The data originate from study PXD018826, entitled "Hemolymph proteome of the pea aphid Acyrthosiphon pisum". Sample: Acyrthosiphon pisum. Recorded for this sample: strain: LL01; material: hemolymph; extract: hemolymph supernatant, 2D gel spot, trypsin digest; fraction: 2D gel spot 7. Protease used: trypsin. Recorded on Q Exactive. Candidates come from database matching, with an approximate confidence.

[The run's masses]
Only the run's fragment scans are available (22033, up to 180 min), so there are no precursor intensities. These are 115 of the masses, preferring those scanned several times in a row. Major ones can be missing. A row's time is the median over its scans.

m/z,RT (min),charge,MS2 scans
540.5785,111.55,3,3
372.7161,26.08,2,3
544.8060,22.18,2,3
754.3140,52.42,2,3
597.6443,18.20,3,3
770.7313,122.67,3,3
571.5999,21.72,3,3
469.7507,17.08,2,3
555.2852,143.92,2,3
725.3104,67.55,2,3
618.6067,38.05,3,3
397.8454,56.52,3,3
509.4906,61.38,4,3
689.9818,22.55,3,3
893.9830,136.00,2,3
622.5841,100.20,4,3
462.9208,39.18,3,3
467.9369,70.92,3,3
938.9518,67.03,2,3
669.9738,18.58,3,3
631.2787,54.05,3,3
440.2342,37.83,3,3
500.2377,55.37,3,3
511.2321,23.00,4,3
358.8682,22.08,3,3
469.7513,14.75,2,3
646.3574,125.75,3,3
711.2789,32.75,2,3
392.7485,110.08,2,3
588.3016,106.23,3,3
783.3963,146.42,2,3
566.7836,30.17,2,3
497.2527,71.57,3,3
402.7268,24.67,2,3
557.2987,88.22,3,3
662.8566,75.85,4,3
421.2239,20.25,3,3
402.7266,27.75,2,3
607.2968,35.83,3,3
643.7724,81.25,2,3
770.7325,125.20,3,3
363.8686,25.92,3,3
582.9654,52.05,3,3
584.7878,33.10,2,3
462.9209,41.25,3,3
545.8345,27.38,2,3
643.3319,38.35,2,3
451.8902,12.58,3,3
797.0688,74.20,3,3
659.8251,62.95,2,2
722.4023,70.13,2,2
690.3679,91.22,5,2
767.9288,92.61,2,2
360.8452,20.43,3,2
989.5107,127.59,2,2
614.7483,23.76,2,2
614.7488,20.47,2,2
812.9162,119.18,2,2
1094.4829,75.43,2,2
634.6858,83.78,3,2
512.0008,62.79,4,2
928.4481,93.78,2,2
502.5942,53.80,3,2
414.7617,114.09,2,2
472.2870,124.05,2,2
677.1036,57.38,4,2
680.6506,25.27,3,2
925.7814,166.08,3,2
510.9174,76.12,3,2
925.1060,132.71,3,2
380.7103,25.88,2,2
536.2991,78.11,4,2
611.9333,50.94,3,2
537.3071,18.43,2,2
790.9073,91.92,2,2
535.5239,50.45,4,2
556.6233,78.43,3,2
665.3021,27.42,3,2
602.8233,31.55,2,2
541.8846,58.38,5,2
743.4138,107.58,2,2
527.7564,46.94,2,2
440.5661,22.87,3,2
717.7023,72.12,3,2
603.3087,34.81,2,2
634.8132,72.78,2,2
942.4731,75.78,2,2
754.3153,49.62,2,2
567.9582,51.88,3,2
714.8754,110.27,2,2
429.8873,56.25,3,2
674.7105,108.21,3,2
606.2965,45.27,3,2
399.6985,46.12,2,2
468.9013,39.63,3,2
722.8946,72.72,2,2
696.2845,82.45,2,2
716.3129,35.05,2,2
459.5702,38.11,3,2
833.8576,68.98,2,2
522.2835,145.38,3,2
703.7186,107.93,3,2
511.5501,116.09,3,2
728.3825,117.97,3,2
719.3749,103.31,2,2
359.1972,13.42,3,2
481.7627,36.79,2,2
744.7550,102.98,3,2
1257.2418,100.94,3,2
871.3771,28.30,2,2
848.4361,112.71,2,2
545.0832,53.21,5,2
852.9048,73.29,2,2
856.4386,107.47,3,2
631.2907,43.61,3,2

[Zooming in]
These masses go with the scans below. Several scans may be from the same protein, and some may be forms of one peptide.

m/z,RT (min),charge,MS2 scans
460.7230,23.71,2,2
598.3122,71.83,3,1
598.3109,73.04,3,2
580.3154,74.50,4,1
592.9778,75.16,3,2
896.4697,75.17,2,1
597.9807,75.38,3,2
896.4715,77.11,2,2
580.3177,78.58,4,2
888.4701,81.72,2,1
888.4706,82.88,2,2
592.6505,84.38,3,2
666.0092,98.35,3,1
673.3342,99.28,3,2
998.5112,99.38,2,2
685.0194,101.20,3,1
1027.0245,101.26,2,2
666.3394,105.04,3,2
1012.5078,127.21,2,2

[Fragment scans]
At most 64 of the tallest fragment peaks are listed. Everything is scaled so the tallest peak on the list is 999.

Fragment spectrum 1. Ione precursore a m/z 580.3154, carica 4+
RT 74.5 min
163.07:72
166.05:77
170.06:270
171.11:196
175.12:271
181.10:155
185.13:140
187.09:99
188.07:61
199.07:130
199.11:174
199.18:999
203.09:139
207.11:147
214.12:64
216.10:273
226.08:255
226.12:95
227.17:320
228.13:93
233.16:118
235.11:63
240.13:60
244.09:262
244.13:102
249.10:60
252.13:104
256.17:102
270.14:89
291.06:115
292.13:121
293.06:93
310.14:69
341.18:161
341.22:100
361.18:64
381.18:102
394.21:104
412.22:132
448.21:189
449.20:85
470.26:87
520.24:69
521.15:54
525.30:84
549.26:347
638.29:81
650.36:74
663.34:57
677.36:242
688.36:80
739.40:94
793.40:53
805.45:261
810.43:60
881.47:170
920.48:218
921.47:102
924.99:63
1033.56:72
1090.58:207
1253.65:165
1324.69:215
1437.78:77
Proposed peptide: IINEPTAAAIAYGLDKKTSGER, 0.99
Peak assignments:
163.07:72 [unknown]
166.05:77 [unknown]
170.06:270 [unknown]
171.11:196 [internal-GL]
175.12:271 [y1]
181.10:155 [y3 2+]
185.13:140 [internal-AI]
187.09:99 [unknown]
188.07:61 [unknown]
199.07:130 [unknown]
199.11:174 [internal-PT]
199.18:999 [a2]
203.09:139 [unknown]
207.11:147 [internal-AY-CO]
214.12:64 [internal-AAA]
216.10:273 [y4-NH3 2+]
226.08:255 [internal-NE-H2O]
226.12:95 [unknown]
227.17:320 [b2]
228.13:93 [internal-IN]
233.16:118 [unknown]
235.11:63 [internal-AY]
240.13:60 [unknown]
244.09:262 [internal-NE]
244.13:102 [internal-DK]
249.10:60 [unknown]
252.13:104 [internal-PTA-H2O]
256.17:102 [internal-AAI]
270.14:89 [internal-PTA]
291.06:115 [unknown]
292.13:121 [internal-AYG]
293.06:93 [unknown]
310.14:69 [unknown]
341.18:161 [internal-PTAA]
341.22:100 [b3]
361.18:64 [y3]
381.18:102 [unknown]
394.21:104 [unknown]
412.22:132 [internal-PTAAA]
448.21:189 [y4]
449.20:85 [internal-YGLD]
470.26:87 [b4]
520.24:69 [unknown]
521.15:54 [unknown]
525.30:84 [internal-PTAAAI]
549.26:347 [y5]
638.29:81 [unknown]
650.36:74 [b6-H2O]
663.34:57 [unknown]
677.36:242 [y6]
688.36:80 [unknown]
739.40:94 [b7]
793.40:53 [unknown]
805.45:261 [y7]
810.43:60 [b8]
881.47:170 [b9]
920.48:218 [y8]
921.47:102 [unknown]
924.99:63 [y18 2+]
1033.56:72 [y9]
1090.58:207 [y10]
1253.65:165 [y11]
1324.69:215 [y12]
1437.78:77 [y13]

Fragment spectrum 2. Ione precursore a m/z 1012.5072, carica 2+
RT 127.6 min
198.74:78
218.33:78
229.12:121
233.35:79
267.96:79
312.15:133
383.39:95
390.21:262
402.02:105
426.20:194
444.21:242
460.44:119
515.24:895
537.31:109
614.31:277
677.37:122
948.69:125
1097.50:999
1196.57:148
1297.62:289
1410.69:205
Proposed peptide: (+27.99)-TVTNAVITVPAYFNDSQR, 0.40 / something else, 0.60
Peak assignments:
198.74:78 [unknown]
218.33:78 [unknown]
229.12:121 [b2]
233.35:79 [unknown]
267.96:79 [unknown]
312.15:133 [b3-H2O]
383.39:95 [unknown]
390.21:262 [y3]
402.02:105 [unknown]
426.20:194 [b4-H2O]
444.21:242 [b4]
460.44:119 [unknown]
515.24:895 [b5]
537.31:109 [unknown]
614.31:277 [b6]
677.37:122 [unknown]
948.69:125 [unknown]
1097.50:999 [y9]
1196.57:148 [y10]
1297.62:289 [y11]
1410.69:205 [y12]

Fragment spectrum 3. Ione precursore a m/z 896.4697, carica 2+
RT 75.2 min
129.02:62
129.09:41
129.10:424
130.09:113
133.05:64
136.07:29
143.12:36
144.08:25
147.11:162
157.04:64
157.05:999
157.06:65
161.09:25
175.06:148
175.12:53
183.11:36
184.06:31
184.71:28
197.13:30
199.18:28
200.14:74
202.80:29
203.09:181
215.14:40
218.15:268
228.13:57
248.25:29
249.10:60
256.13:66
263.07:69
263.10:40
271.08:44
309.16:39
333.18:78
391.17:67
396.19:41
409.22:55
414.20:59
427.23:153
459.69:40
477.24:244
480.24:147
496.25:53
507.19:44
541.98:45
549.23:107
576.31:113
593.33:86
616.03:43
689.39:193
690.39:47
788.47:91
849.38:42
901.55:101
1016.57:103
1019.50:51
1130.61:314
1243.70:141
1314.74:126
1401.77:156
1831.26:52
Proposed peptide: M(+15.99)DKSAINDIVLVGGSTR, 0.99
Peak assignments:
129.02:62 [unknown]
129.09:41 [unknown]
129.10:424 [unknown]
130.09:113 [unknown]
133.05:64 [unknown]
136.07:29 [unknown]
143.12:36 [unknown]
144.08:25 [unknown]
147.11:162 [unknown]
157.04:64 [unknown]
157.05:999 [unknown]
157.06:65 [unknown]
161.09:25 [unknown]
175.06:148 [unknown]
175.12:53 [y1]
183.11:36 [unknown]
184.06:31 [unknown]
184.71:28 [unknown]
197.13:30 [unknown]
199.18:28 [unknown]
200.14:74 [unknown]
202.80:29 [unknown]
203.09:181 [unknown]
215.14:40 [unknown]
218.15:268 [unknown]
228.13:57 [unknown]
248.25:29 [unknown]
249.10:60 [unknown]
256.13:66 [unknown]
263.07:69 [b2]
263.10:40 [unknown]
271.08:44 [unknown]
309.16:39 [unknown]
333.18:78 [unknown]
391.17:67 [b3]
396.19:41 [unknown]
409.22:55 [unknown]
414.20:59 [b4-CH4SO]
427.23:153 [unknown]
459.69:40 [unknown]
477.24:244 [y5]
480.24:147 [unknown]
496.25:53 [unknown]
507.19:44 [unknown]
541.98:45 [unknown]
549.23:107 [b5]
576.31:113 [y6]
593.33:86 [unknown]
616.03:43 [unknown]
689.39:193 [y7]
690.39:47 [unknown]
788.47:91 [y8]
849.38:42 [unknown]
901.55:101 [y9]
1016.57:103 [y10]
1019.50:51 [unknown]
1130.61:314 [y11]
1243.70:141 [y12]
1314.74:126 [y13]
1401.77:156 [y14]
1831.26:52 [unknown]

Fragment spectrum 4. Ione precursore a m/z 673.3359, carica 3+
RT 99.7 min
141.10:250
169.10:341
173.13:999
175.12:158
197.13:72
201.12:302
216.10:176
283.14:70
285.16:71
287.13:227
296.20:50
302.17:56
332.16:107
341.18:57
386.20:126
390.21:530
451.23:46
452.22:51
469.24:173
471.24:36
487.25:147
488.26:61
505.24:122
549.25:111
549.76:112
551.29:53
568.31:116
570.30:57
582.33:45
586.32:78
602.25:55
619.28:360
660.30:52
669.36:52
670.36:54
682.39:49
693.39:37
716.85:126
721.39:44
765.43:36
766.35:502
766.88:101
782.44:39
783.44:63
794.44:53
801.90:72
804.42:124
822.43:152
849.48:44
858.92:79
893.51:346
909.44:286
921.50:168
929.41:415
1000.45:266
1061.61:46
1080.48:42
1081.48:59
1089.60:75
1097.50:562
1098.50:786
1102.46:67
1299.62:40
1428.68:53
Proposed peptide: none found

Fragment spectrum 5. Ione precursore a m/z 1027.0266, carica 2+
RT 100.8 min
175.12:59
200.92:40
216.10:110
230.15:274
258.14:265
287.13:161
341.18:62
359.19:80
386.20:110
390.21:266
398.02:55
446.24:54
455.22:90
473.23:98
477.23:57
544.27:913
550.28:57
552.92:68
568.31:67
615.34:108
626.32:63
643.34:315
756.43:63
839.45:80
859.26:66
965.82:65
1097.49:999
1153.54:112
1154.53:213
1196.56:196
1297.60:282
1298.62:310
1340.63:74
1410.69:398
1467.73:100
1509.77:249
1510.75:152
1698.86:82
Proposed peptide: (+57.02)-TVTNAVITVPAYFNDSQR, 0.70 / something else, 0.30
Peak assignments:
175.12:59 [y1]
200.92:40 [unknown]
216.10:110 [internal-TN]
230.15:274 [a2]
258.14:265 [b2]
287.13:161 [internal-TNA]
341.18:62 [b3-H2O]
359.19:80 [b3]
386.20:110 [internal-VTNA]
390.21:266 [y3]
398.02:55 [unknown]
446.24:54 [unknown]
455.22:90 [b4-H2O]
473.23:98 [b4]
477.23:57 [unknown]
544.27:913 [b5]
550.28:57 [unknown]
552.92:68 [unknown]
568.31:67 [unknown]
615.34:108 [a6]
626.32:63 [b6-NH3]
643.34:315 [b6]
756.43:63 [b7]
839.45:80 [b8-H2O]
859.26:66 [unknown]
965.82:65 [unknown]
1097.49:999 [y9]
1153.54:112 [unknown]
1154.53:213 [unknown]
1196.56:196 [y10]
1297.60:282 [y11]
1298.62:310 [y11 M+1]
1340.63:74 [unknown]
1410.69:398 [y12]
1467.73:100 [unknown]
1509.77:249 [y13]
1510.75:152 [unknown]
1698.86:82 [unknown]

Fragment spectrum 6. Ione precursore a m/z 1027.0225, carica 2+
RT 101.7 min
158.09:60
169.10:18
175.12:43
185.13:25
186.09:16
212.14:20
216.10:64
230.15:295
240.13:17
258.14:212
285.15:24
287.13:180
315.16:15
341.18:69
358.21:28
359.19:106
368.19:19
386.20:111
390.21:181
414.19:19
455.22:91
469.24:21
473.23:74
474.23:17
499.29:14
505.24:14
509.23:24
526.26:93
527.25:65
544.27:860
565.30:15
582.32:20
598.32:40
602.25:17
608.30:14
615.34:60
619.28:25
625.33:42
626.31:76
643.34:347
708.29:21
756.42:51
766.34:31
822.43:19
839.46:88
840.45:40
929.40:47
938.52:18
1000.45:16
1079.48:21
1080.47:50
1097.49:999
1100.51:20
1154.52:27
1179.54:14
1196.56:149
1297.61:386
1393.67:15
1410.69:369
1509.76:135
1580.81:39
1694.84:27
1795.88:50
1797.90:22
Proposed peptide: (+57.02)-TVTNAVITVPAYFNDSQR, 0.40 / something else, 0.60
Peak assignments:
158.09:60 [y1-NH3]
169.10:18 [internal-PA]
175.12:43 [y1]
185.13:25 [unknown]
186.09:16 [internal-NA]
212.14:20 [unknown]
216.10:64 [internal-TN]
230.15:295 [a2]
240.13:17 [b2-H2O]
258.14:212 [b2]
285.15:24 [internal-NAV]
287.13:180 [internal-TNA]
315.16:15 [internal-VTN]
341.18:69 [b3-H2O]
358.21:28 [unknown]
359.19:106 [b3]
368.19:19 [unknown]
386.20:111 [internal-VTNA]
390.21:181 [y3]
414.19:19 [unknown]
455.22:91 [b4-H2O]
469.24:21 [unknown]
473.23:74 [b4]
474.23:17 [unknown]
499.29:14 [unknown]
505.24:14 [y4]
509.23:24 [unknown]
526.26:93 [b5-H2O]
527.25:65 [b5-NH3]
544.27:860 [b5]
565.30:15 [unknown]
582.32:20 [unknown]
598.32:40 [unknown]
602.25:17 [y5-NH3]
608.30:14 [unknown]
615.34:60 [a6]
619.28:25 [y5]
625.33:42 [b6-H2O]
626.31:76 [b6-NH3]
643.34:347 [b6]
708.29:21 [internal-PAYFND]
756.42:51 [b7]
766.34:31 [y6]
822.43:19 [unknown]
839.46:88 [b8-H2O]
840.45:40 [unknown]
929.40:47 [y7]
938.52:18 [b9-H2O]
1000.45:16 [y8]
1079.48:21 [y9-H2O]
1080.47:50 [y9-NH3]
1097.49:999 [y9]
1100.51:20 [unknown]
1154.52:27 [unknown]
1179.54:14 [y10-NH3]
1196.56:149 [y10]
1297.61:386 [y11]
1393.67:15 [y12-NH3]
1410.69:369 [y12]
1509.76:135 [y13]
1580.81:39 [unknown]
1694.84:27 [y15]
1795.88:50 [y16]
1797.90:22 [unknown]

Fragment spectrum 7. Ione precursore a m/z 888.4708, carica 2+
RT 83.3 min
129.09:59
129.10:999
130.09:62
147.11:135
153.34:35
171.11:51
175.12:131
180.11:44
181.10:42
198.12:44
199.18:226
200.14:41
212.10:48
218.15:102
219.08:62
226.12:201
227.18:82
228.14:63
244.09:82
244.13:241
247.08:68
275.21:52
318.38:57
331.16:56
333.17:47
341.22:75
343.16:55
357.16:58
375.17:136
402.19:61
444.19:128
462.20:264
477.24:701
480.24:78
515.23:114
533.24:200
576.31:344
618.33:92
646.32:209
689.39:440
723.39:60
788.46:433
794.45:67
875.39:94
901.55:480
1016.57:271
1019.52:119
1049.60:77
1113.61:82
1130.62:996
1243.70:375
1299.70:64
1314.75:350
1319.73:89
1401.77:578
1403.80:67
Against scan 3, the neutral mass is about 16.00 Da lighter. Recurring here: scan 3's y7, y8, y9, y10, y11, y12, y13 and y14. Shifted by that mass: scan 3's b2 to 247.08, b3 to 375.17, b5 to 533.24.
Proposed peptide: MDKSAINDIVLVGGSTR, 0.99
Peak assignments:
129.09:59 [unknown]
129.10:999 [unknown]
130.09:62 [unknown]
147.11:135 [unknown]
153.34:35 [unknown]
171.11:51 [unknown]
175.12:131 [y1]
180.11:44 [unknown]
181.10:42 [unknown]
198.12:44 [unknown]
199.18:226 [unknown]
200.14:41 [internal-IN-CO]
212.10:48 [unknown]
218.15:102 [unknown]
219.08:62 [a2]
226.12:201 [unknown]
227.18:82 [unknown]
228.14:63 [internal-IN]
244.09:82 [unknown]
244.13:241 [internal-DK]
247.08:68 [b2]
275.21:52 [unknown]
318.38:57 [unknown]
331.16:56 [internal-DKS]
333.17:47 [unknown]
341.22:75 [unknown]
343.16:55 [internal-IND]
357.16:58 [b3-H2O]
375.17:136 [b3]
402.19:61 [unknown]
444.19:128 [b4-H2O]
462.20:264 [b4]
477.24:701 [y5]
480.24:78 [unknown]
515.23:114 [b5-H2O]
533.24:200 [b5]
576.31:344 [y6]
618.33:92 [a6]
646.32:209 [b6]
689.39:440 [y7]
723.39:60 [unknown]
788.46:433 [y8]
794.45:67 [unknown]
875.39:94 [b8]
901.55:480 [y9]
1016.57:271 [y10]
1019.52:119 [unknown]
1049.60:77 [unknown]
1113.61:82 [y11-NH3]
1130.62:996 [y11]
1243.70:375 [y12]
1299.70:64 [b12]
1314.75:350 [y13]
1319.73:89 [unknown]
1401.77:578 [y14]
1403.80:67 [unknown]

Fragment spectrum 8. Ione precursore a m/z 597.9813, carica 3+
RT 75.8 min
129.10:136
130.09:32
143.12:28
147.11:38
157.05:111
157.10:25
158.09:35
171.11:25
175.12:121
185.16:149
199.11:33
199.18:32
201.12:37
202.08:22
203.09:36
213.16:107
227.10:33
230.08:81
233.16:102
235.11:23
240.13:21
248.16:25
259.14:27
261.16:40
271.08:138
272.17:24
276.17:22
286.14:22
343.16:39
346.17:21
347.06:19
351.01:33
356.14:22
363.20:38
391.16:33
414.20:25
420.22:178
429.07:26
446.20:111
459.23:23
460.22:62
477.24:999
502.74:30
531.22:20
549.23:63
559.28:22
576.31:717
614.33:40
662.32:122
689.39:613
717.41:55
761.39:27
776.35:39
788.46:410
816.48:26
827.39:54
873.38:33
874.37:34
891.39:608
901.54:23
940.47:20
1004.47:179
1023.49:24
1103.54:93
The same neutral mass as scan 3, in a different charge state. The peaks in common include that scan's b3, b5, y1, y5, y6, y7, y8 and y9.
Proposed peptide: M(+15.99)DKSAINDIVLVGGSTR, 0.99
Peak assignments:
129.10:136 [internal-VG-CO]
130.09:32 [unknown]
143.12:28 [unknown]
147.11:38 [unknown]
157.05:111 [unknown]
157.10:25 [internal-VG]
158.09:35 [y1-NH3]
171.11:25 [unknown]
175.12:121 [y1]
185.16:149 [internal-IV-CO]
199.11:33 [unknown]
199.18:32 [unknown]
201.12:37 [unknown]
202.08:22 [internal-GGS]
203.09:36 [unknown]
213.16:107 [internal-IV]
227.10:33 [unknown]
230.08:81 [internal-ND]
233.16:102 [unknown]
235.11:23 [unknown]
240.13:21 [unknown]
248.16:25 [unknown]
259.14:27 [y2-NH3]
261.16:40 [unknown]
271.08:138 [unknown]
272.17:24 [unknown]
276.17:22 [y2]
286.14:22 [unknown]
343.16:39 [internal-IND]
346.17:21 [y3-NH3]
347.06:19 [unknown]
351.01:33 [unknown]
356.14:22 [unknown]
363.20:38 [y3]
391.16:33 [b3]
414.20:25 [b4-CH4SO]
420.22:178 [y4]
429.07:26 [unknown]
446.20:111 [b8 2+]
459.23:23 [y5-H2O]
460.22:62 [y5-NH3]
477.24:999 [y5]
502.74:30 [b9 2+]
531.22:20 [b5-H2O]
549.23:63 [b5]
559.28:22 [y6-NH3]
576.31:717 [y6]
614.33:40 [unknown]
662.32:122 [b6]
689.39:613 [y7]
717.41:55 [unknown]
761.39:27 [unknown]
776.35:39 [b7]
788.46:410 [y8]
816.48:26 [unknown]
827.39:54 [unknown]
873.38:33 [unknown]
874.37:34 [b8-NH3]
891.39:608 [b8]
901.54:23 [y9]
940.47:20 [b9-CH4SO]
1004.47:179 [b9]
1023.49:24 [unknown]
1103.54:93 [b10]

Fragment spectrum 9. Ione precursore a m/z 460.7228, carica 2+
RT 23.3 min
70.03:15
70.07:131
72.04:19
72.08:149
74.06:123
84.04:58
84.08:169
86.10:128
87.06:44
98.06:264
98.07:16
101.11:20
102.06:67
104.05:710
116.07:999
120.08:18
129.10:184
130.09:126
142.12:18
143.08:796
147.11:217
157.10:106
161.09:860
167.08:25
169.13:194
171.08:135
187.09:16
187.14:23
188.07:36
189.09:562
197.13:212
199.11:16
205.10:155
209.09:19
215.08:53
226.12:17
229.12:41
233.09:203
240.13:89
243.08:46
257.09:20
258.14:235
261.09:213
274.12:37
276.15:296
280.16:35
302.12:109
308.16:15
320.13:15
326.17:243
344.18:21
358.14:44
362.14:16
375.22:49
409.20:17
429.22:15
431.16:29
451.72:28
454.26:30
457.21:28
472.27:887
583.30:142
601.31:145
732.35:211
Proposed peptide: STMEPVEK, 0.99
Peak assignments:
70.03:15 [unknown]
70.07:131 [imm. P]
72.04:19 [unknown]
72.08:149 [imm. V]
74.06:123 [imm. T]
84.04:58 [imm. E-H2O]
84.08:169 [imm. K-NH3]
86.10:128 [unknown]
87.06:44 [unknown]
98.06:264 [unknown]
98.07:16 [unknown]
101.11:20 [imm. K]
102.06:67 [imm. E]
104.05:710 [imm. M]
116.07:999 [unknown]
120.08:18 [unknown]
129.10:184 [y1-H2O]
130.09:126 [y1-NH3]
142.12:18 [unknown]
143.08:796 [unknown]
147.11:217 [y1]
157.10:106 [unknown]
161.09:860 [a2]
167.08:25 [unknown]
169.13:194 [internal-PV-CO]
171.08:135 [b2-H2O]
187.09:16 [unknown]
187.14:23 [unknown]
188.07:36 [unknown]
189.09:562 [b2]
197.13:212 [internal-PV]
199.11:16 [unknown]
205.10:155 [internal-TM-CO]
209.09:19 [unknown]
215.08:53 [internal-TM-H2O]
226.12:17 [unknown]
229.12:41 [internal-VE]
233.09:203 [internal-TM]
240.13:89 [unknown]
243.08:46 [internal-ME-H2O]
257.09:20 [unknown]
258.14:235 [y2-H2O]
261.09:213 [internal-ME]
274.12:37 [unknown]
276.15:296 [y2]
280.16:35 [unknown]
302.12:109 [b3-H2O]
308.16:15 [internal-EPV-H2O]
320.13:15 [b3]
326.17:243 [internal-EPV]
344.18:21 [unknown]
358.14:44 [internal-MEP]
362.14:16 [internal-TME]
375.22:49 [y3]
409.20:17 [unknown]
429.22:15 [unknown]
431.16:29 [b4-H2O]
451.72:28 [prec-H2O 2+]
454.26:30 [y4-H2O]
457.21:28 [internal-MEPV]
472.27:887 [y4]
583.30:142 [y5-H2O]
601.31:145 [y5]
732.35:211 [y6]

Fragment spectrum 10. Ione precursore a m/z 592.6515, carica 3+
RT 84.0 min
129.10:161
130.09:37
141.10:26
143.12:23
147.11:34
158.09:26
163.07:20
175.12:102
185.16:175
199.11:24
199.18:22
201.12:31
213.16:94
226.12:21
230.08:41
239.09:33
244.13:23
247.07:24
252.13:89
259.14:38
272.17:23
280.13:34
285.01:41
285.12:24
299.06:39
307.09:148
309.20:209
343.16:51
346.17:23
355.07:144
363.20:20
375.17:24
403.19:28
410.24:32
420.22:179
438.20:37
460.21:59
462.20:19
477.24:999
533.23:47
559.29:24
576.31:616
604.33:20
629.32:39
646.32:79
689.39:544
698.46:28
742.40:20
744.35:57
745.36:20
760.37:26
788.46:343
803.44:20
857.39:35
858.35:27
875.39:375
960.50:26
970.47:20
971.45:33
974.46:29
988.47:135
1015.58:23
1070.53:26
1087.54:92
Same neutral mass as scan 7, at another charge. Recurring here: that scan's b5, b6, b8, y1, y5, y6, y7 and y8.
Proposed peptide: MDKSAINDIVLVGGSTR, 0.99
Peak assignments:
129.10:161 [unknown]
130.09:37 [unknown]
141.10:26 [unknown]
143.12:23 [unknown]
147.11:34 [unknown]
158.09:26 [y1-NH3]
163.07:20 [unknown]
175.12:102 [y1]
185.16:175 [internal-IV-CO]
199.11:24 [unknown]
199.18:22 [unknown]
201.12:31 [unknown]
213.16:94 [internal-IV]
226.12:21 [unknown]
230.08:41 [internal-ND]
239.09:33 [unknown]
244.13:23 [internal-DK]
247.07:24 [b2]
252.13:89 [unknown]
259.14:38 [y2-NH3]
272.17:23 [unknown]
280.13:34 [unknown]
285.01:41 [unknown]
285.12:24 [unknown]
299.06:39 [unknown]
307.09:148 [unknown]
309.20:209 [unknown]
343.16:51 [internal-IND]
346.17:23 [y3-NH3]
355.07:144 [unknown]
363.20:20 [y3]
375.17:24 [b3]
403.19:28 [y4-NH3]
410.24:32 [unknown]
420.22:179 [y4]
438.20:37 [b8 2+]
460.21:59 [y5-NH3]
462.20:19 [b4]
477.24:999 [y5]
533.23:47 [b5]
559.29:24 [y6-NH3]
576.31:616 [y6]
604.33:20 [unknown]
629.32:39 [unknown]
646.32:79 [b6]
689.39:544 [y7]
698.46:28 [unknown]
742.40:20 [unknown]
744.35:57 [unknown]
745.36:20 [unknown]
760.37:26 [unknown]
788.46:343 [y8]
803.44:20 [unknown]
857.39:35 [unknown]
858.35:27 [unknown]
875.39:375 [b8]
960.50:26 [unknown]
970.47:20 [b9-H2O]
971.45:33 [b9-NH3]
974.46:29 [unknown]
988.47:135 [b9]
1015.58:23 [unknown]
1070.53:26 [unknown]
1087.54:92 [b10]

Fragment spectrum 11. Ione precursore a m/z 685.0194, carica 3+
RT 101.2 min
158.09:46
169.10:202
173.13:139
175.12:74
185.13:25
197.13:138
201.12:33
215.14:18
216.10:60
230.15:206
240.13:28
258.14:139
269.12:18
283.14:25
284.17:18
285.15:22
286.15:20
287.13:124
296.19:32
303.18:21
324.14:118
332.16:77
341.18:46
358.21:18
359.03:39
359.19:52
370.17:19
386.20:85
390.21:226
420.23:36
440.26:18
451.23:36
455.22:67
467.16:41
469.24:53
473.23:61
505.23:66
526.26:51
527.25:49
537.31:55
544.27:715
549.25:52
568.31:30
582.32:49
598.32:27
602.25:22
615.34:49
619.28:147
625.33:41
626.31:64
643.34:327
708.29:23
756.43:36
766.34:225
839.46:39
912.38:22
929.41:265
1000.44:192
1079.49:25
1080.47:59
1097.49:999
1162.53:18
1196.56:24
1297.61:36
Proposed peptide: (+57.02)-TVTNAVITVPAYFNDSQR, 0.65 / something else, 0.35
Peak assignments:
158.09:46 [y1-NH3]
169.10:202 [internal-PA]
173.13:139 [internal-VT-CO]
175.12:74 [y1]
185.13:25 [unknown]
197.13:138 [internal-VP]
201.12:33 [internal-VT]
215.14:18 [internal-IT]
216.10:60 [internal-TN]
230.15:206 [a2]
240.13:28 [b2-H2O]
258.14:139 [b2]
269.12:18 [internal-TNA-H2O]
283.14:25 [unknown]
284.17:18 [unknown]
285.15:22 [internal-NAV]
286.15:20 [y2-NH3]
287.13:124 [internal-TNA]
296.19:32 [unknown]
303.18:21 [y2]
324.14:118 [unknown]
332.16:77 [internal-PAY]
341.18:46 [b3-H2O]
358.21:18 [unknown]
359.03:39 [unknown]
359.19:52 [b3]
370.17:19 [unknown]
386.20:85 [internal-VTNA]
390.21:226 [y3]
420.23:36 [unknown]
440.26:18 [unknown]
451.23:36 [unknown]
455.22:67 [b4-H2O]
467.16:41 [unknown]
469.24:53 [unknown]
473.23:61 [b4]
505.23:66 [y4]
526.26:51 [b5-H2O]
527.25:49 [b5-NH3]
537.31:55 [unknown]
544.27:715 [b5]
549.25:52 [y9 2+]
568.31:30 [unknown]
582.32:49 [unknown]
598.32:27 [unknown]
602.25:22 [y5-NH3]
615.34:49 [a6]
619.28:147 [y5]
625.33:41 [b6-H2O]
626.31:64 [b6-NH3]
643.34:327 [b6]
708.29:23 [internal-PAYFND]
756.43:36 [b7]
766.34:225 [y6]
839.46:39 [b8-H2O]
912.38:22 [y7-NH3]
929.41:265 [y7]
1000.44:192 [y8]
1079.49:25 [y9-H2O]
1080.47:59 [y9-NH3]
1097.49:999 [y9]
1162.53:18 [unknown]
1196.56:24 [y10]
1297.61:36 [y11]

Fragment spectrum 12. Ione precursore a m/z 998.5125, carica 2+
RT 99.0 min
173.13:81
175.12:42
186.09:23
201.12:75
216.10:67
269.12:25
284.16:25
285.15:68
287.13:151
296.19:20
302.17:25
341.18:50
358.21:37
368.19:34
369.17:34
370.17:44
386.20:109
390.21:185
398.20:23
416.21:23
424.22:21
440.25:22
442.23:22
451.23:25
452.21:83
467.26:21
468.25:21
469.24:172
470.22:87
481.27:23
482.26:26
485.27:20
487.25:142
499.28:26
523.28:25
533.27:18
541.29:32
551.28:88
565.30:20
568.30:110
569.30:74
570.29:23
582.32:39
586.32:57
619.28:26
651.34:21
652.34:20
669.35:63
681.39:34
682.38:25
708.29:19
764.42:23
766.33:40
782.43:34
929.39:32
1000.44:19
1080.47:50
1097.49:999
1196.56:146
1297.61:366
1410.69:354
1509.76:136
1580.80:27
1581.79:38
Proposed peptide: TVTNAVITVPAYFNDSQR, 0.99
Peak assignments:
173.13:81 [a2]
175.12:42 [y1]
186.09:23 [internal-NA]
201.12:75 [b2]
216.10:67 [internal-TN]
269.12:25 [internal-TNA-H2O]
284.16:25 [b3-H2O]
285.15:68 [internal-NAV]
287.13:151 [internal-TNA]
296.19:20 [unknown]
302.17:25 [b3]
341.18:50 [unknown]
358.21:37 [unknown]
368.19:34 [unknown]
369.17:34 [unknown]
370.17:44 [unknown]
386.20:109 [internal-VTNA]
390.21:185 [y3]
398.20:23 [b4-H2O]
416.21:23 [b4]
424.22:21 [unknown]
440.25:22 [unknown]
442.23:22 [unknown]
451.23:25 [unknown]
452.21:83 [unknown]
467.26:21 [unknown]
468.25:21 [unknown]
469.24:172 [b5-H2O]
470.22:87 [b5-NH3]
481.27:23 [unknown]
482.26:26 [unknown]
485.27:20 [unknown]
487.25:142 [b5]
499.28:26 [unknown]
523.28:25 [unknown]
533.27:18 [unknown]
541.29:32 [unknown]
551.28:88 [unknown]
565.30:20 [unknown]
568.30:110 [b6-H2O]
569.30:74 [unknown]
570.29:23 [unknown]
582.32:39 [unknown]
586.32:57 [b6]
619.28:26 [y5]
651.34:21 [unknown]
652.34:20 [unknown]
669.35:63 [unknown]
681.39:34 [b7-H2O]
682.38:25 [unknown]
708.29:19 [internal-PAYFND]
764.42:23 [unknown]
766.33:40 [unknown]
782.43:34 [b8-H2O]
929.39:32 [unknown]
1000.44:19 [y8]
1080.47:50 [y9-NH3]
1097.49:999 [y9]
1196.56:146 [y10]
1297.61:366 [y11]
1410.69:354 [y12]
1509.76:136 [y13]
1580.80:27 [y14]
1581.79:38 [y14 M+1]

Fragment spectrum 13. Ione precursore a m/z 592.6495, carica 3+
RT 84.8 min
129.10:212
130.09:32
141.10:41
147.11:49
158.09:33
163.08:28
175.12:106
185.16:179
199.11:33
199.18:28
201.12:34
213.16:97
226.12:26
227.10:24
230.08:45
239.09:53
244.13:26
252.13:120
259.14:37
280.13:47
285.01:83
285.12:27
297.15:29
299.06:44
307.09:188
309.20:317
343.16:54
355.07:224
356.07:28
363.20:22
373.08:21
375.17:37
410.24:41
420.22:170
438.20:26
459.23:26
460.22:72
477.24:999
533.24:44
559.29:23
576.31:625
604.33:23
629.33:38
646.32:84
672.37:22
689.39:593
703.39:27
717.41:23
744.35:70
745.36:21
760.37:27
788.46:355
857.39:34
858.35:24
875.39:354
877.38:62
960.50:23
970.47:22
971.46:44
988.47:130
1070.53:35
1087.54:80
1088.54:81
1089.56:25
The same neutral mass as scan 7, in a different charge state. Shared peaks include that scan's b5, b6, b8, y1, y5, y6, y7 and y8.
Proposed peptide: MDKSAINDIVLVGGSTR, 0.99
Peak assignments:
129.10:212 [unknown]
130.09:32 [unknown]
141.10:41 [unknown]
147.11:49 [unknown]
158.09:33 [y1-NH3]
163.08:28 [unknown]
175.12:106 [y1]
185.16:179 [internal-IV-CO]
199.11:33 [unknown]
199.18:28 [unknown]
201.12:34 [unknown]
213.16:97 [internal-IV]
226.12:26 [unknown]
227.10:24 [unknown]
230.08:45 [internal-ND]
239.09:53 [unknown]
244.13:26 [internal-DK]
252.13:120 [unknown]
259.14:37 [y2-NH3]
280.13:47 [unknown]
285.01:83 [unknown]
285.12:27 [unknown]
297.15:29 [unknown]
299.06:44 [unknown]
307.09:188 [unknown]
309.20:317 [unknown]
343.16:54 [internal-IND]
355.07:224 [unknown]
356.07:28 [unknown]
363.20:22 [y3]
373.08:21 [unknown]
375.17:37 [b3]
410.24:41 [unknown]
420.22:170 [y4]
438.20:26 [b8 2+]
459.23:26 [y5-H2O]
460.22:72 [y5-NH3]
477.24:999 [y5]
533.24:44 [b5]
559.29:23 [y6-NH3]
576.31:625 [y6]
604.33:23 [unknown]
629.33:38 [unknown]
646.32:84 [b6]
672.37:22 [y7-NH3]
689.39:593 [y7]
703.39:27 [unknown]
717.41:23 [unknown]
744.35:70 [unknown]
745.36:21 [unknown]
760.37:27 [b7]
788.46:355 [y8]
857.39:34 [unknown]
858.35:24 [unknown]
875.39:354 [b8]
877.38:62 [unknown]
960.50:23 [unknown]
970.47:22 [b9-H2O]
971.46:44 [unknown]
988.47:130 [b9]
1070.53:35 [unknown]
1087.54:80 [b10]
1088.54:81 [b10 M+1]
1089.56:25 [unknown]

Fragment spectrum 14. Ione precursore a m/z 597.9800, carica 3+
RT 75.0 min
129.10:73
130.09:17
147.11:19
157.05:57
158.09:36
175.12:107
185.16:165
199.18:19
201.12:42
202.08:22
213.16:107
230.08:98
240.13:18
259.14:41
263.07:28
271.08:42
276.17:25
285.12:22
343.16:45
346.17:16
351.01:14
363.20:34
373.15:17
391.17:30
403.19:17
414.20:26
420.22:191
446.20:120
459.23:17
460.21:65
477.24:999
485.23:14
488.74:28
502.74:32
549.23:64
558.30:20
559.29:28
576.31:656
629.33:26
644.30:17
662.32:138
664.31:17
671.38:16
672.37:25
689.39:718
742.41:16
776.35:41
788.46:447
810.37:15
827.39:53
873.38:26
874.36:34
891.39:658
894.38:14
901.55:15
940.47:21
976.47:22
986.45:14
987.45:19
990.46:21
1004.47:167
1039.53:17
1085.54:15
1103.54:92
The same precursor as scan 8. Recurring here: that scan's y2, y3, y4, y5, y6, y7, y8 and y9.
Proposed peptide: M(+15.99)DKSAINDIVLVGGSTR, 0.99
Peak assignments:
129.10:73 [unknown]
130.09:17 [unknown]
147.11:19 [unknown]
157.05:57 [unknown]
158.09:36 [y1-NH3]
175.12:107 [y1]
185.16:165 [internal-IV-CO]
199.18:19 [unknown]
201.12:42 [unknown]
202.08:22 [internal-GGS]
213.16:107 [internal-IV]
230.08:98 [internal-ND]
240.13:18 [unknown]
259.14:41 [y2-NH3]
263.07:28 [b2]
271.08:42 [unknown]
276.17:25 [y2]
285.12:22 [unknown]
343.16:45 [internal-IND]
346.17:16 [y3-NH3]
351.01:14 [unknown]
363.20:34 [y3]
373.15:17 [b3-H2O]
391.17:30 [b3]
403.19:17 [y4-NH3]
414.20:26 [b4-CH4SO]
420.22:191 [y4]
446.20:120 [b8 2+]
459.23:17 [y5-H2O]
460.21:65 [y5-NH3]
477.24:999 [y5]
485.23:14 [b5-CH4SO]
488.74:28 [unknown]
502.74:32 [b9 2+]
549.23:64 [b5]
558.30:20 [y6-H2O]
559.29:28 [y6-NH3]
576.31:656 [y6]
629.33:26 [unknown]
644.30:17 [b6-H2O]
662.32:138 [b6]
664.31:17 [unknown]
671.38:16 [y7-H2O]
672.37:25 [y7-NH3]
689.39:718 [y7]
742.41:16 [unknown]
776.35:41 [unknown]
788.46:447 [y8]
810.37:15 [unknown]
827.39:53 [b8-CH4SO]
873.38:26 [b8-H2O]
874.36:34 [b8-NH3]
891.39:658 [b8]
894.38:14 [unknown]
901.55:15 [y9]
940.47:21 [b9-CH4SO]
976.47:22 [a9]
986.45:14 [b9-H2O]
987.45:19 [unknown]
990.46:21 [unknown]
1004.47:167 [b9]
1039.53:17 [unknown]
1085.54:15 [unknown]
1103.54:92 [b10]

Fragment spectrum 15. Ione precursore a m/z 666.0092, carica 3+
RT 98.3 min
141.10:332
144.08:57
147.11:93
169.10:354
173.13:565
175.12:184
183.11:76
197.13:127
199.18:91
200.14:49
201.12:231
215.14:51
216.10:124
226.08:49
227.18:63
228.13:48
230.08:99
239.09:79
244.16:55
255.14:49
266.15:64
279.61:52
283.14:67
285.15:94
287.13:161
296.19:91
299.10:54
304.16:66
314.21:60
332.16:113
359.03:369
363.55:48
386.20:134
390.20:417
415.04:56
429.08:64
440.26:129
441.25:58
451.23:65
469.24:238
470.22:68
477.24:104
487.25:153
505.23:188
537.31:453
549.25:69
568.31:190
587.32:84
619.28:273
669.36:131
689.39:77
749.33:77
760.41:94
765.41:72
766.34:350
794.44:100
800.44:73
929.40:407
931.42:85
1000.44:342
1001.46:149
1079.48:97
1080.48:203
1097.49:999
Same neutral mass as scan 12, in a different charge state. The peaks in common include scan 12's b2, b5, y1, y3, y5, y8 and y9.
Proposed peptide: TVTNAVITVPAYFNDSQR, 0.99
Peak assignments:
141.10:332 [internal-PA-CO]
144.08:57 [unknown]
147.11:93 [unknown]
169.10:354 [internal-PA]
173.13:565 [a2]
175.12:184 [y1]
183.11:76 [b2-H2O]
197.13:127 [internal-VP]
199.18:91 [unknown]
200.14:49 [unknown]
201.12:231 [b2]
215.14:51 [internal-IT]
216.10:124 [internal-TN]
226.08:49 [unknown]
227.18:63 [unknown]
228.13:48 [unknown]
230.08:99 [internal-ND]
239.09:79 [unknown]
244.16:55 [unknown]
255.14:49 [unknown]
266.15:64 [unknown]
279.61:52 [unknown]
283.14:67 [unknown]
285.15:94 [internal-NAV]
287.13:161 [internal-TNA]
296.19:91 [unknown]
299.10:54 [unknown]
304.16:66 [unknown]
314.21:60 [unknown]
332.16:113 [internal-PAY]
359.03:369 [unknown]
363.55:48 [unknown]
386.20:134 [internal-VTNA]
390.20:417 [y3]
415.04:56 [unknown]
429.08:64 [unknown]
440.26:129 [unknown]
441.25:58 [unknown]
451.23:65 [unknown]
469.24:238 [b5-H2O]
470.22:68 [b5-NH3]
477.24:104 [unknown]
487.25:153 [b5]
505.23:188 [y4]
537.31:453 [unknown]
549.25:69 [y9 2+]
568.31:190 [b6-H2O]
587.32:84 [unknown]
619.28:273 [y5]
669.36:131 [unknown]
689.39:77 [unknown]
749.33:77 [unknown]
760.41:94 [unknown]
765.41:72 [unknown]
766.34:350 [y6]
794.44:100 [unknown]
800.44:73 [unknown]
929.40:407 [y7]
931.42:85 [unknown]
1000.44:342 [y8]
1001.46:149 [unknown]
1079.48:97 [y9-H2O]
1080.48:203 [y9-NH3]
1097.49:999 [y9]

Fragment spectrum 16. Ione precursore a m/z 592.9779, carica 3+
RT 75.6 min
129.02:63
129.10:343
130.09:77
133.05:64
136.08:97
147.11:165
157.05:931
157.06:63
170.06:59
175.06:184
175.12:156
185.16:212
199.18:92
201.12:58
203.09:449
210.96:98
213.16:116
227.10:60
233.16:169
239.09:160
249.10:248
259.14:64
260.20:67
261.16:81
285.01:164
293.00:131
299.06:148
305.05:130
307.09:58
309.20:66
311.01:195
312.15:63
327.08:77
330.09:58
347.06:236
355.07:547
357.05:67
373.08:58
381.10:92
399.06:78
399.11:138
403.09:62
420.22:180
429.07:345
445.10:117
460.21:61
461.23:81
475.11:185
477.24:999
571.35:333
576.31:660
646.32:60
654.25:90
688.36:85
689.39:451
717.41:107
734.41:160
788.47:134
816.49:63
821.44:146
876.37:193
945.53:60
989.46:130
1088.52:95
Compared with scan 10, this peptide measures about 0.98 Da heavier. Shared peaks include scan 10's b6, y1, y4, y5, y6, y7 and y8. Moved by the same mass: that scan's b8 to 876.37, b9 to 989.46, b10 to 1088.52.
Proposed peptide: MDKSAIN(+0.98)DIVLVGGSTR, 0.95
Peak assignments:
129.02:63 [unknown]
129.10:343 [unknown]
130.09:77 [unknown]
133.05:64 [unknown]
136.08:97 [unknown]
147.11:165 [unknown]
157.05:931 [unknown]
157.06:63 [unknown]
170.06:59 [unknown]
175.06:184 [unknown]
175.12:156 [y1]
185.16:212 [unknown]
199.18:92 [unknown]
201.12:58 [unknown]
203.09:449 [unknown]
210.96:98 [unknown]
213.16:116 [unknown]
227.10:60 [unknown]
233.16:169 [unknown]
239.09:160 [unknown]
249.10:248 [unknown]
259.14:64 [y2-NH3]
260.20:67 [unknown]
261.16:81 [unknown]
285.01:164 [unknown]
293.00:131 [unknown]
299.06:148 [unknown]
305.05:130 [unknown]
307.09:58 [unknown]
309.20:66 [unknown]
311.01:195 [unknown]
312.15:63 [unknown]
327.08:77 [unknown]
330.09:58 [unknown]
347.06:236 [unknown]
355.07:547 [unknown]
357.05:67 [unknown]
373.08:58 [unknown]
381.10:92 [unknown]
399.06:78 [unknown]
399.11:138 [unknown]
403.09:62 [unknown]
420.22:180 [y4]
429.07:345 [unknown]
445.10:117 [unknown]
460.21:61 [y5-NH3]
461.23:81 [unknown]
475.11:185 [unknown]
477.24:999 [y5]
571.35:333 [unknown]
576.31:660 [y6]
646.32:60 [b6]
654.25:90 [unknown]
688.36:85 [unknown]
689.39:451 [y7]
717.41:107 [unknown]
734.41:160 [unknown]
788.47:134 [y8]
816.49:63 [unknown]
821.44:146 [unknown]
876.37:193 [b8]
945.53:60 [unknown]
989.46:130 [b9]
1088.52:95 [b10]

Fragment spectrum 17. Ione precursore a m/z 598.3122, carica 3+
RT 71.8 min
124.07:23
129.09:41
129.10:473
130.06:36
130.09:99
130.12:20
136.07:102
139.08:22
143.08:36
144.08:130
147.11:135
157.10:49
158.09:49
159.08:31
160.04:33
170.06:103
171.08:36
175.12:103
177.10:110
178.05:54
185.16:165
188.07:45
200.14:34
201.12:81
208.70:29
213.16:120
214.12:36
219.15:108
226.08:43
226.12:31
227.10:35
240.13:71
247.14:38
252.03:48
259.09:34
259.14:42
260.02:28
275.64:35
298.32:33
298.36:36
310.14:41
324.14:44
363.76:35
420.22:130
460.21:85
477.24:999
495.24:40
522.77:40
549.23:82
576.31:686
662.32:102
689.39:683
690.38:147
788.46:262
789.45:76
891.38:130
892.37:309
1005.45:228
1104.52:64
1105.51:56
Compared with scan 3, this peptide measures about 0.99 Da heavier. The peaks in common include scan 3's b5, y1, y5, y6, y7 and y8.
Proposed peptide: M(+15.99)DKSAIN(+0.98)DIVLVGGSTR, 0.90
Peak assignments:
124.07:23 [unknown]
129.09:41 [unknown]
129.10:473 [internal-VG-CO]
130.06:36 [unknown]
130.09:99 [unknown]
130.12:20 [unknown]
136.07:102 [unknown]
139.08:22 [unknown]
143.08:36 [unknown]
144.08:130 [unknown]
147.11:135 [unknown]
157.10:49 [internal-VG]
158.09:49 [y1-NH3]
159.08:31 [internal-SA]
160.04:33 [unknown]
170.06:103 [unknown]
171.08:36 [unknown]
175.12:103 [y1]
177.10:110 [unknown]
178.05:54 [unknown]
185.16:165 [internal-IV-CO]
188.07:45 [unknown]
200.14:34 [unknown]
201.12:81 [unknown]
208.70:29 [unknown]
213.16:120 [internal-IV]
214.12:36 [internal-VGG]
219.15:108 [unknown]
226.08:43 [unknown]
226.12:31 [unknown]
227.10:35 [unknown]
240.13:71 [unknown]
247.14:38 [unknown]
252.03:48 [unknown]
259.09:34 [unknown]
259.14:42 [y2-NH3]
260.02:28 [unknown]
275.64:35 [unknown]
298.32:33 [unknown]
298.36:36 [unknown]
310.14:41 [unknown]
324.14:44 [unknown]
363.76:35 [unknown]
420.22:130 [y4]
460.21:85 [y5-NH3]
477.24:999 [y5]
495.24:40 [unknown]
522.77:40 [unknown]
549.23:82 [b5]
576.31:686 [y6]
662.32:102 [b6]
689.39:683 [y7]
690.38:147 [unknown]
788.46:262 [y8]
789.45:76 [unknown]
891.38:130 [unknown]
892.37:309 [b8]
1005.45:228 [b9]
1104.52:64 [b10]
1105.51:56 [unknown]

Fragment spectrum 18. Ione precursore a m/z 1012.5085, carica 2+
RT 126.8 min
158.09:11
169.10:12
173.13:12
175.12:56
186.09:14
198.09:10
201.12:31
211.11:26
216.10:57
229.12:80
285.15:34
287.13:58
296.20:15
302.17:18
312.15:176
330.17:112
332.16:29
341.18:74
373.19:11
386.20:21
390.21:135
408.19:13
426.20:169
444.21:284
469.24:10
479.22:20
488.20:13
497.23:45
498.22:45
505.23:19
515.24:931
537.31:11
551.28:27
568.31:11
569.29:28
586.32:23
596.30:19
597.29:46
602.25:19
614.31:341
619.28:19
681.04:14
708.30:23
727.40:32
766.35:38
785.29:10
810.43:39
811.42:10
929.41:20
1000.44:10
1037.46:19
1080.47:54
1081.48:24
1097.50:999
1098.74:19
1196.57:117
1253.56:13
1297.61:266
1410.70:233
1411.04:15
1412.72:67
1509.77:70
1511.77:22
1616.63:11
Relative to scan 12, the neutral mass is about 27.99 Da heavier. Recurring here: scan 12's y1, y3, y5, y9, y10, y11, y12 and y13. Moved by the same mass: scan 12's b2 to 229.12, b3 to 330.17, b4 to 444.21, b5 to 515.24, b6 to 614.31.
Proposed peptide: (+27.99)-TVTNAVITVPAYFNDSQR, 0.85 / something else, 0.15
Peak assignments:
158.09:11 [y1-NH3]
169.10:12 [internal-PA]
173.13:12 [unknown]
175.12:56 [y1]
186.09:14 [internal-NA]
198.09:10 [internal-TN-H2O]
201.12:31 [a2]
211.11:26 [b2-H2O]
216.10:57 [internal-TN]
229.12:80 [b2]
285.15:34 [internal-NAV]
287.13:58 [internal-TNA]
296.20:15 [unknown]
302.17:18 [a3]
312.15:176 [b3-H2O]
330.17:112 [b3]
332.16:29 [internal-PAY]
341.18:74 [unknown]
373.19:11 [y3-NH3]
386.20:21 [internal-VTNA]
390.21:135 [y3]
408.19:13 [unknown]
426.20:169 [b4-H2O]
444.21:284 [b4]
469.24:10 [unknown]
479.22:20 [unknown]
488.20:13 [y4-NH3]
497.23:45 [b5-H2O]
498.22:45 [b5-NH3]
505.23:19 [y4]
515.24:931 [b5]
537.31:11 [unknown]
551.28:27 [unknown]
568.31:11 [unknown]
569.29:28 [unknown]
586.32:23 [a6]
596.30:19 [b6-H2O]
597.29:46 [b6-NH3]
602.25:19 [y5-NH3]
614.31:341 [b6]
619.28:19 [y5]
681.04:14 [unknown]
708.30:23 [internal-PAYFND]
727.40:32 [b7]
766.35:38 [y6]
785.29:10 [unknown]
810.43:39 [b8-H2O]
811.42:10 [b8-NH3]
929.41:20 [y7]
1000.44:10 [unknown]
1037.46:19 [unknown]
1080.47:54 [y9-NH3]
1081.48:24 [unknown]
1097.50:999 [y9]
1098.74:19 [unknown]
1196.57:117 [y10]
1253.56:13 [unknown]
1297.61:266 [y11]
1410.70:233 [y12]
1411.04:15 [unknown]
1412.72:67 [unknown]
1509.77:70 [y13]
1511.77:22 [unknown]
1616.63:11 [unknown]

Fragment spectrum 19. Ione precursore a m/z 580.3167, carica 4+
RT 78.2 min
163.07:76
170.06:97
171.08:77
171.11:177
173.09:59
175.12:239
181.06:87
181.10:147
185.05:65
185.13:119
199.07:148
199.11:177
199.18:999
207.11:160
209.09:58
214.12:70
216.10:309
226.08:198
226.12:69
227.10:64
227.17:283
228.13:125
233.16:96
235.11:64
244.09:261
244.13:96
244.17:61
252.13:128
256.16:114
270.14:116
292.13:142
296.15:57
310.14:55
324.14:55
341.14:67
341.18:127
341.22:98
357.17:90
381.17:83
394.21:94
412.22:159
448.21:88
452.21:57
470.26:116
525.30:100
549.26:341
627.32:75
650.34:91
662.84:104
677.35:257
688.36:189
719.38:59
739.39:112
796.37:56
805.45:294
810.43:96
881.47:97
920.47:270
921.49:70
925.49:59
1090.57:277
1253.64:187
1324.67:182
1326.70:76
Same precursor as scan 1, but 4 min later. Shared peaks include that scan's y4, y5, y6, y7, y8, y10, y11 and y12.
Proposed peptide: IINEPTAAAIAYGLDKKTSGER, 0.99
Peak assignments:
163.07:76 [unknown]
170.06:97 [unknown]
171.08:77 [unknown]
171.11:177 [internal-GL]
173.09:59 [internal-TA]
175.12:239 [y1]
181.06:87 [unknown]
181.10:147 [y3 2+]
185.05:65 [unknown]
185.13:119 [internal-AI]
199.07:148 [unknown]
199.11:177 [internal-PT]
199.18:999 [a2]
207.11:160 [internal-AY-CO]
209.09:58 [internal-EP-H2O]
214.12:70 [internal-AAA]
216.10:309 [y4-NH3 2+]
226.08:198 [internal-NE-H2O]
226.12:69 [unknown]
227.10:64 [internal-EP]
227.17:283 [b2]
228.13:125 [internal-IN]
233.16:96 [unknown]
235.11:64 [internal-AY]
244.09:261 [internal-NE]
244.13:96 [internal-DK]
244.17:61 [unknown]
252.13:128 [internal-PTA-H2O]
256.16:114 [internal-AAI]
270.14:116 [internal-PTA]
292.13:142 [internal-AYG]
296.15:57 [unknown]
310.14:55 [unknown]
324.14:55 [unknown]
341.14:67 [internal-NEP]
341.18:127 [internal-PTAA]
341.22:98 [b3]
357.17:90 [internal-INE]
381.17:83 [unknown]
394.21:94 [unknown]
412.22:159 [internal-PTAAA]
448.21:88 [y4]
452.21:57 [unknown]
470.26:116 [b4]
525.30:100 [internal-PTAAAI]
549.26:341 [y5]
627.32:75 [y11 2+]
650.34:91 [b6-H2O]
662.84:104 [y12 2+]
677.35:257 [y6]
688.36:189 [unknown]
719.38:59 [y13 2+]
739.39:112 [b7]
796.37:56 [unknown]
805.45:294 [y7]
810.43:96 [b8]
881.47:97 [b9]
920.47:270 [y8]
921.49:70 [unknown]
925.49:59 [unknown]
1090.57:277 [y10]
1253.64:187 [y11]
1324.67:182 [y12]
1326.70:76 [unknown]

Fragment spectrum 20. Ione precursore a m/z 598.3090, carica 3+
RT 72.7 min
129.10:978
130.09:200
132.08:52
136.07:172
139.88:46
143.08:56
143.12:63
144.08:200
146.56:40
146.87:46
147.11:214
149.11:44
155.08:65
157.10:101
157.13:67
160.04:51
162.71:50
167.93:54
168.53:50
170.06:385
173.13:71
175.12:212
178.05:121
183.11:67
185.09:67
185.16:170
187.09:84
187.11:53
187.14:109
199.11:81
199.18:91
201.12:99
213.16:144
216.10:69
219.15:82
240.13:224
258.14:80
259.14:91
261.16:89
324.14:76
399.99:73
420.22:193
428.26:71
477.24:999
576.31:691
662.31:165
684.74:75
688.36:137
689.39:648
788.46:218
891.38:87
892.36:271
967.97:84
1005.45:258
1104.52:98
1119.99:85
Same precursor as scan 17. The peaks in common include that scan's b9, b10, y1, y4, y5, y6, y7 and y8.
Proposed peptide: M(+15.99)DKSAIN(+0.98)DIVLVGGSTR, 0.95
Peak assignments:
129.10:978 [internal-VG-CO]
130.09:200 [unknown]
132.08:52 [unknown]
136.07:172 [unknown]
139.88:46 [unknown]
143.08:56 [unknown]
143.12:63 [unknown]
144.08:200 [unknown]
146.56:40 [unknown]
146.87:46 [unknown]
147.11:214 [unknown]
149.11:44 [unknown]
155.08:65 [unknown]
157.10:101 [internal-VG]
157.13:67 [unknown]
160.04:51 [unknown]
162.71:50 [unknown]
167.93:54 [unknown]
168.53:50 [unknown]
170.06:385 [unknown]
173.13:71 [unknown]
175.12:212 [y1]
178.05:121 [unknown]
183.11:67 [unknown]
185.09:67 [unknown]
185.16:170 [internal-IV-CO]
187.09:84 [unknown]
187.11:53 [unknown]
187.14:109 [unknown]
199.11:81 [unknown]
199.18:91 [unknown]
201.12:99 [unknown]
213.16:144 [internal-IV]
216.10:69 [unknown]
219.15:82 [unknown]
240.13:224 [unknown]
258.14:80 [unknown]
259.14:91 [y2-NH3]
261.16:89 [unknown]
324.14:76 [unknown]
399.99:73 [unknown]
420.22:193 [y4]
428.26:71 [unknown]
477.24:999 [y5]
576.31:691 [y6]
662.31:165 [b6]
684.74:75 [unknown]
688.36:137 [unknown]
689.39:648 [y7]
788.46:218 [y8]
891.38:87 [unknown]
892.36:271 [b8]
967.97:84 [unknown]
1005.45:258 [b9]
1104.52:98 [b10]
1119.99:85 [unknown]

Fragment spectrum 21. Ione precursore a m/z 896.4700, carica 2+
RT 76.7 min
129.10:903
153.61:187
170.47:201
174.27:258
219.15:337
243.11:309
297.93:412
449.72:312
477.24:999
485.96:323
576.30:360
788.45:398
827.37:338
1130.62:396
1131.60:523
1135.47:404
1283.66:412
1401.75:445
Same precursor as scan 3, but 2 min later. Recurring here: that scan's y5, y6, y11 and y14.
Proposed peptide: M(+15.99)DKSAINDIVLVGGSTR, 0.90
Peak assignments:
129.10:903 [unknown]
153.61:187 [unknown]
170.47:201 [unknown]
174.27:258 [unknown]
219.15:337 [unknown]
243.11:309 [unknown]
297.93:412 [unknown]
449.72:312 [unknown]
477.24:999 [y5]
485.96:323 [unknown]
576.30:360 [y6]
788.45:398 [y8]
827.37:338 [b8-CH4SO]
1130.62:396 [y11]
1131.60:523 [unknown]
1135.47:404 [unknown]
1283.66:412 [unknown]
1401.75:445 [y14]

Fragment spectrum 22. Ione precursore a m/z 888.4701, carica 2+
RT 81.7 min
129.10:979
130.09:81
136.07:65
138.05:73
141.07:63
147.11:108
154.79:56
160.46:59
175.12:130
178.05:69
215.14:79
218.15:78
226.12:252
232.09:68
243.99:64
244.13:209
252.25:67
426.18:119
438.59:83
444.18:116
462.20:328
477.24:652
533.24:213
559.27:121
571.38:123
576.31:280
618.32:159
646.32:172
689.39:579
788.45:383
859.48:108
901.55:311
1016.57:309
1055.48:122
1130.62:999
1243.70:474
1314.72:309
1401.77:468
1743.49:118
The same neutral mass as scan 13, at another charge, but 3 min earlier. The peaks in common include that scan's b5, b6, y1, y5, y6, y7 and y8.
Proposed peptide: MDKSAINDIVLVGGSTR, 0.99
Peak assignments:
129.10:979 [unknown]
130.09:81 [unknown]
136.07:65 [unknown]
138.05:73 [unknown]
141.07:63 [unknown]
147.11:108 [unknown]
154.79:56 [unknown]
160.46:59 [unknown]
175.12:130 [y1]
178.05:69 [unknown]
215.14:79 [unknown]
218.15:78 [unknown]
226.12:252 [unknown]
232.09:68 [unknown]
243.99:64 [unknown]
244.13:209 [internal-DK]
252.25:67 [unknown]
426.18:119 [unknown]
438.59:83 [unknown]
444.18:116 [b4-H2O]
462.20:328 [b4]
477.24:652 [y5]
533.24:213 [b5]
559.27:121 [y6-NH3]
571.38:123 [unknown]
576.31:280 [y6]
618.32:159 [unknown]
646.32:172 [b6]
689.39:579 [y7]
788.45:383 [y8]
859.48:108 [unknown]
901.55:311 [y9]
1016.57:309 [y10]
1055.48:122 [unknown]
1130.62:999 [y11]
1243.70:474 [y12]
1314.72:309 [y13]
1401.77:468 [y14]
1743.49:118 [unknown]

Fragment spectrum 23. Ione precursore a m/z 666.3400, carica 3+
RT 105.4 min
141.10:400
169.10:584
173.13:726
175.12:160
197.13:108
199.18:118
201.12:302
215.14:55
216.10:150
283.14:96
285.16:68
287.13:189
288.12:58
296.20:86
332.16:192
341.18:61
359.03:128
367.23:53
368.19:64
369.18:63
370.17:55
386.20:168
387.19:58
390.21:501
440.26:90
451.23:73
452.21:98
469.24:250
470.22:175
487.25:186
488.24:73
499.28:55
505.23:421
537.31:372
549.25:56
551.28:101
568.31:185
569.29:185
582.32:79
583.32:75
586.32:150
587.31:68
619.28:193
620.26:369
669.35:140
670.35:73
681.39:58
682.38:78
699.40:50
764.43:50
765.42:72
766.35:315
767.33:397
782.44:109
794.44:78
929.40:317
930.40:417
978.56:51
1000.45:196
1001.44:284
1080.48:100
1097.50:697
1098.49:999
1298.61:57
Proposed peptide: TVTNAVITVPAYFNDSQR via the M+1 peak, 0.70 / TVTNAVITVPAYFN(+0.98)DSQR, 0.15 / something else, 0.15
Peak assignments (first sequence):
141.10:400 [internal-PA-CO]
169.10:584 [internal-PA]
173.13:726 [a2]
175.12:160 [y1]
197.13:108 [internal-VP]
199.18:118 [unknown]
201.12:302 [b2]
215.14:55 [internal-IT]
216.10:150 [internal-TN]
283.14:96 [unknown]
285.16:68 [internal-NAV]
287.13:189 [internal-TNA]
288.12:58 [unknown]
296.20:86 [unknown]
332.16:192 [internal-PAY]
341.18:61 [unknown]
359.03:128 [unknown]
367.23:53 [unknown]
368.19:64 [unknown]
369.18:63 [unknown]
370.17:55 [unknown]
386.20:168 [internal-VTNA]
387.19:58 [unknown]
390.21:501 [y3]
440.26:90 [unknown]
451.23:73 [unknown]
452.21:98 [unknown]
469.24:250 [b5-H2O]
470.22:175 [b5-NH3]
487.25:186 [b5]
488.24:73 [unknown]
499.28:55 [unknown]
505.23:421 [y4]
537.31:372 [unknown]
549.25:56 [y9 2+]
551.28:101 [unknown]
568.31:185 [b6-H2O]
569.29:185 [b6-NH3]
582.32:79 [unknown]
583.32:75 [unknown]
586.32:150 [b6]
587.31:68 [unknown]
619.28:193 [y5]
620.26:369 [unknown]
669.35:140 [unknown]
670.35:73 [unknown]
681.39:58 [b7-H2O]
682.38:78 [b7-NH3]
699.40:50 [b7]
764.43:50 [unknown]
765.42:72 [unknown]
766.35:315 [y6]
767.33:397 [unknown]
782.44:109 [b8-H2O]
794.44:78 [unknown]
929.40:317 [y7]
930.40:417 [unknown]
978.56:51 [b10-H2O]
1000.45:196 [y8]
1001.44:284 [unknown]
1080.48:100 [y9-NH3]
1097.50:697 [y9]
1098.49:999 [unknown]
1298.61:57 [unknown]

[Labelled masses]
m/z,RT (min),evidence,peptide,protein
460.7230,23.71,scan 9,STMEPVEK,Heat shock 70 kDa protein cognate 4 (A0A8R2A6W2)
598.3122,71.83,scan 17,M(+15.99)DKSAIN(+0.98)DIVLVGGSTR,Heat shock 70 kDa protein cognate 4 (A0A8R2A6W2)
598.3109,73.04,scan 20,M(+15.99)DKSAIN(+0.98)DIVLVGGSTR,Heat shock 70 kDa protein cognate 4 (A0A8R2A6W2)
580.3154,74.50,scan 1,IINEPTAAAIAYGLDKKTSGER,Heat shock 70 kDa protein cognate 4 (A0A8R2A6W2)
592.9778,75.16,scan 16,MDKSAIN(+0.98)DIVLVGGSTR,Heat shock 70 kDa protein cognate 4 (A0A8R2A6W2)
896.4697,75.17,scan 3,M(+15.99)DKSAINDIVLVGGSTR,Heat shock 70 kDa protein cognate 4 (A0A8R2A6W2)
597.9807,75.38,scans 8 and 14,M(+15.99)DKSAINDIVLVGGSTR,Heat shock 70 kDa protein cognate 4 (A0A8R2A6W2)
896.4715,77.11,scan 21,M(+15.99)DKSAINDIVLVGGSTR,Heat shock 70 kDa protein cognate 4 (A0A8R2A6W2)
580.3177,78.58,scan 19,IINEPTAAAIAYGLDKKTSGER,Heat shock 70 kDa protein cognate 4 (A0A8R2A6W2)
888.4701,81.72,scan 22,MDKSAINDIVLVGGSTR,Heat shock 70 kDa protein cognate 4 (A0A8R2A6W2)
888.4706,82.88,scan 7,MDKSAINDIVLVGGSTR,Heat shock 70 kDa protein cognate 4 (A0A8R2A6W2)
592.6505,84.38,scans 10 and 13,MDKSAINDIVLVGGSTR,Heat shock 70 kDa protein cognate 4 (A0A8R2A6W2)
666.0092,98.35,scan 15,TVTNAVITVPAYFNDSQR,Heat shock 70 kDa protein cognate 4 (A0A8R2A6W2)
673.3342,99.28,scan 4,not assigned,-
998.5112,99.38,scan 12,TVTNAVITVPAYFNDSQR,Heat shock 70 kDa protein cognate 4 (A0A8R2A6W2)
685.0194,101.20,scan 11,(+57.02)-TVTNAVITVPAYFNDSQR (uncertain),"Heat shock 70 kDa protein cognate 4 (A0A8R2A6W2), if the peptide is right"
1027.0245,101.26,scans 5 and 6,(+57.02)-TVTNAVITVPAYFNDSQR (uncertain),"Heat shock 70 kDa protein cognate 4 (A0A8R2A6W2), if the peptide is right"
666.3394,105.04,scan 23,TVTNAVITVPAYFNDSQR via the M+1 peak (modification uncertain),Heat shock 70 kDa protein cognate 4 (A0A8R2A6W2)
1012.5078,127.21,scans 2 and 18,(+27.99)-TVTNAVITVPAYFNDSQR,Heat shock 70 kDa protein cognate 4 (A0A8R2A6W2)

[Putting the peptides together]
- Scans 1, 3, 7, 8, 9, 10, 12, 13, 14, 15, 16, 17, 18, 19, 20, 21, 22 and 23: 4 peptides of Heat shock 70 kDa protein cognate 4 (A0A8R2A6W2). These scans cover residues 139-156, 173-194, 313-320 and 327-343 of its 654 residues. Scans 2, 5, 6 and 11 may belong here too.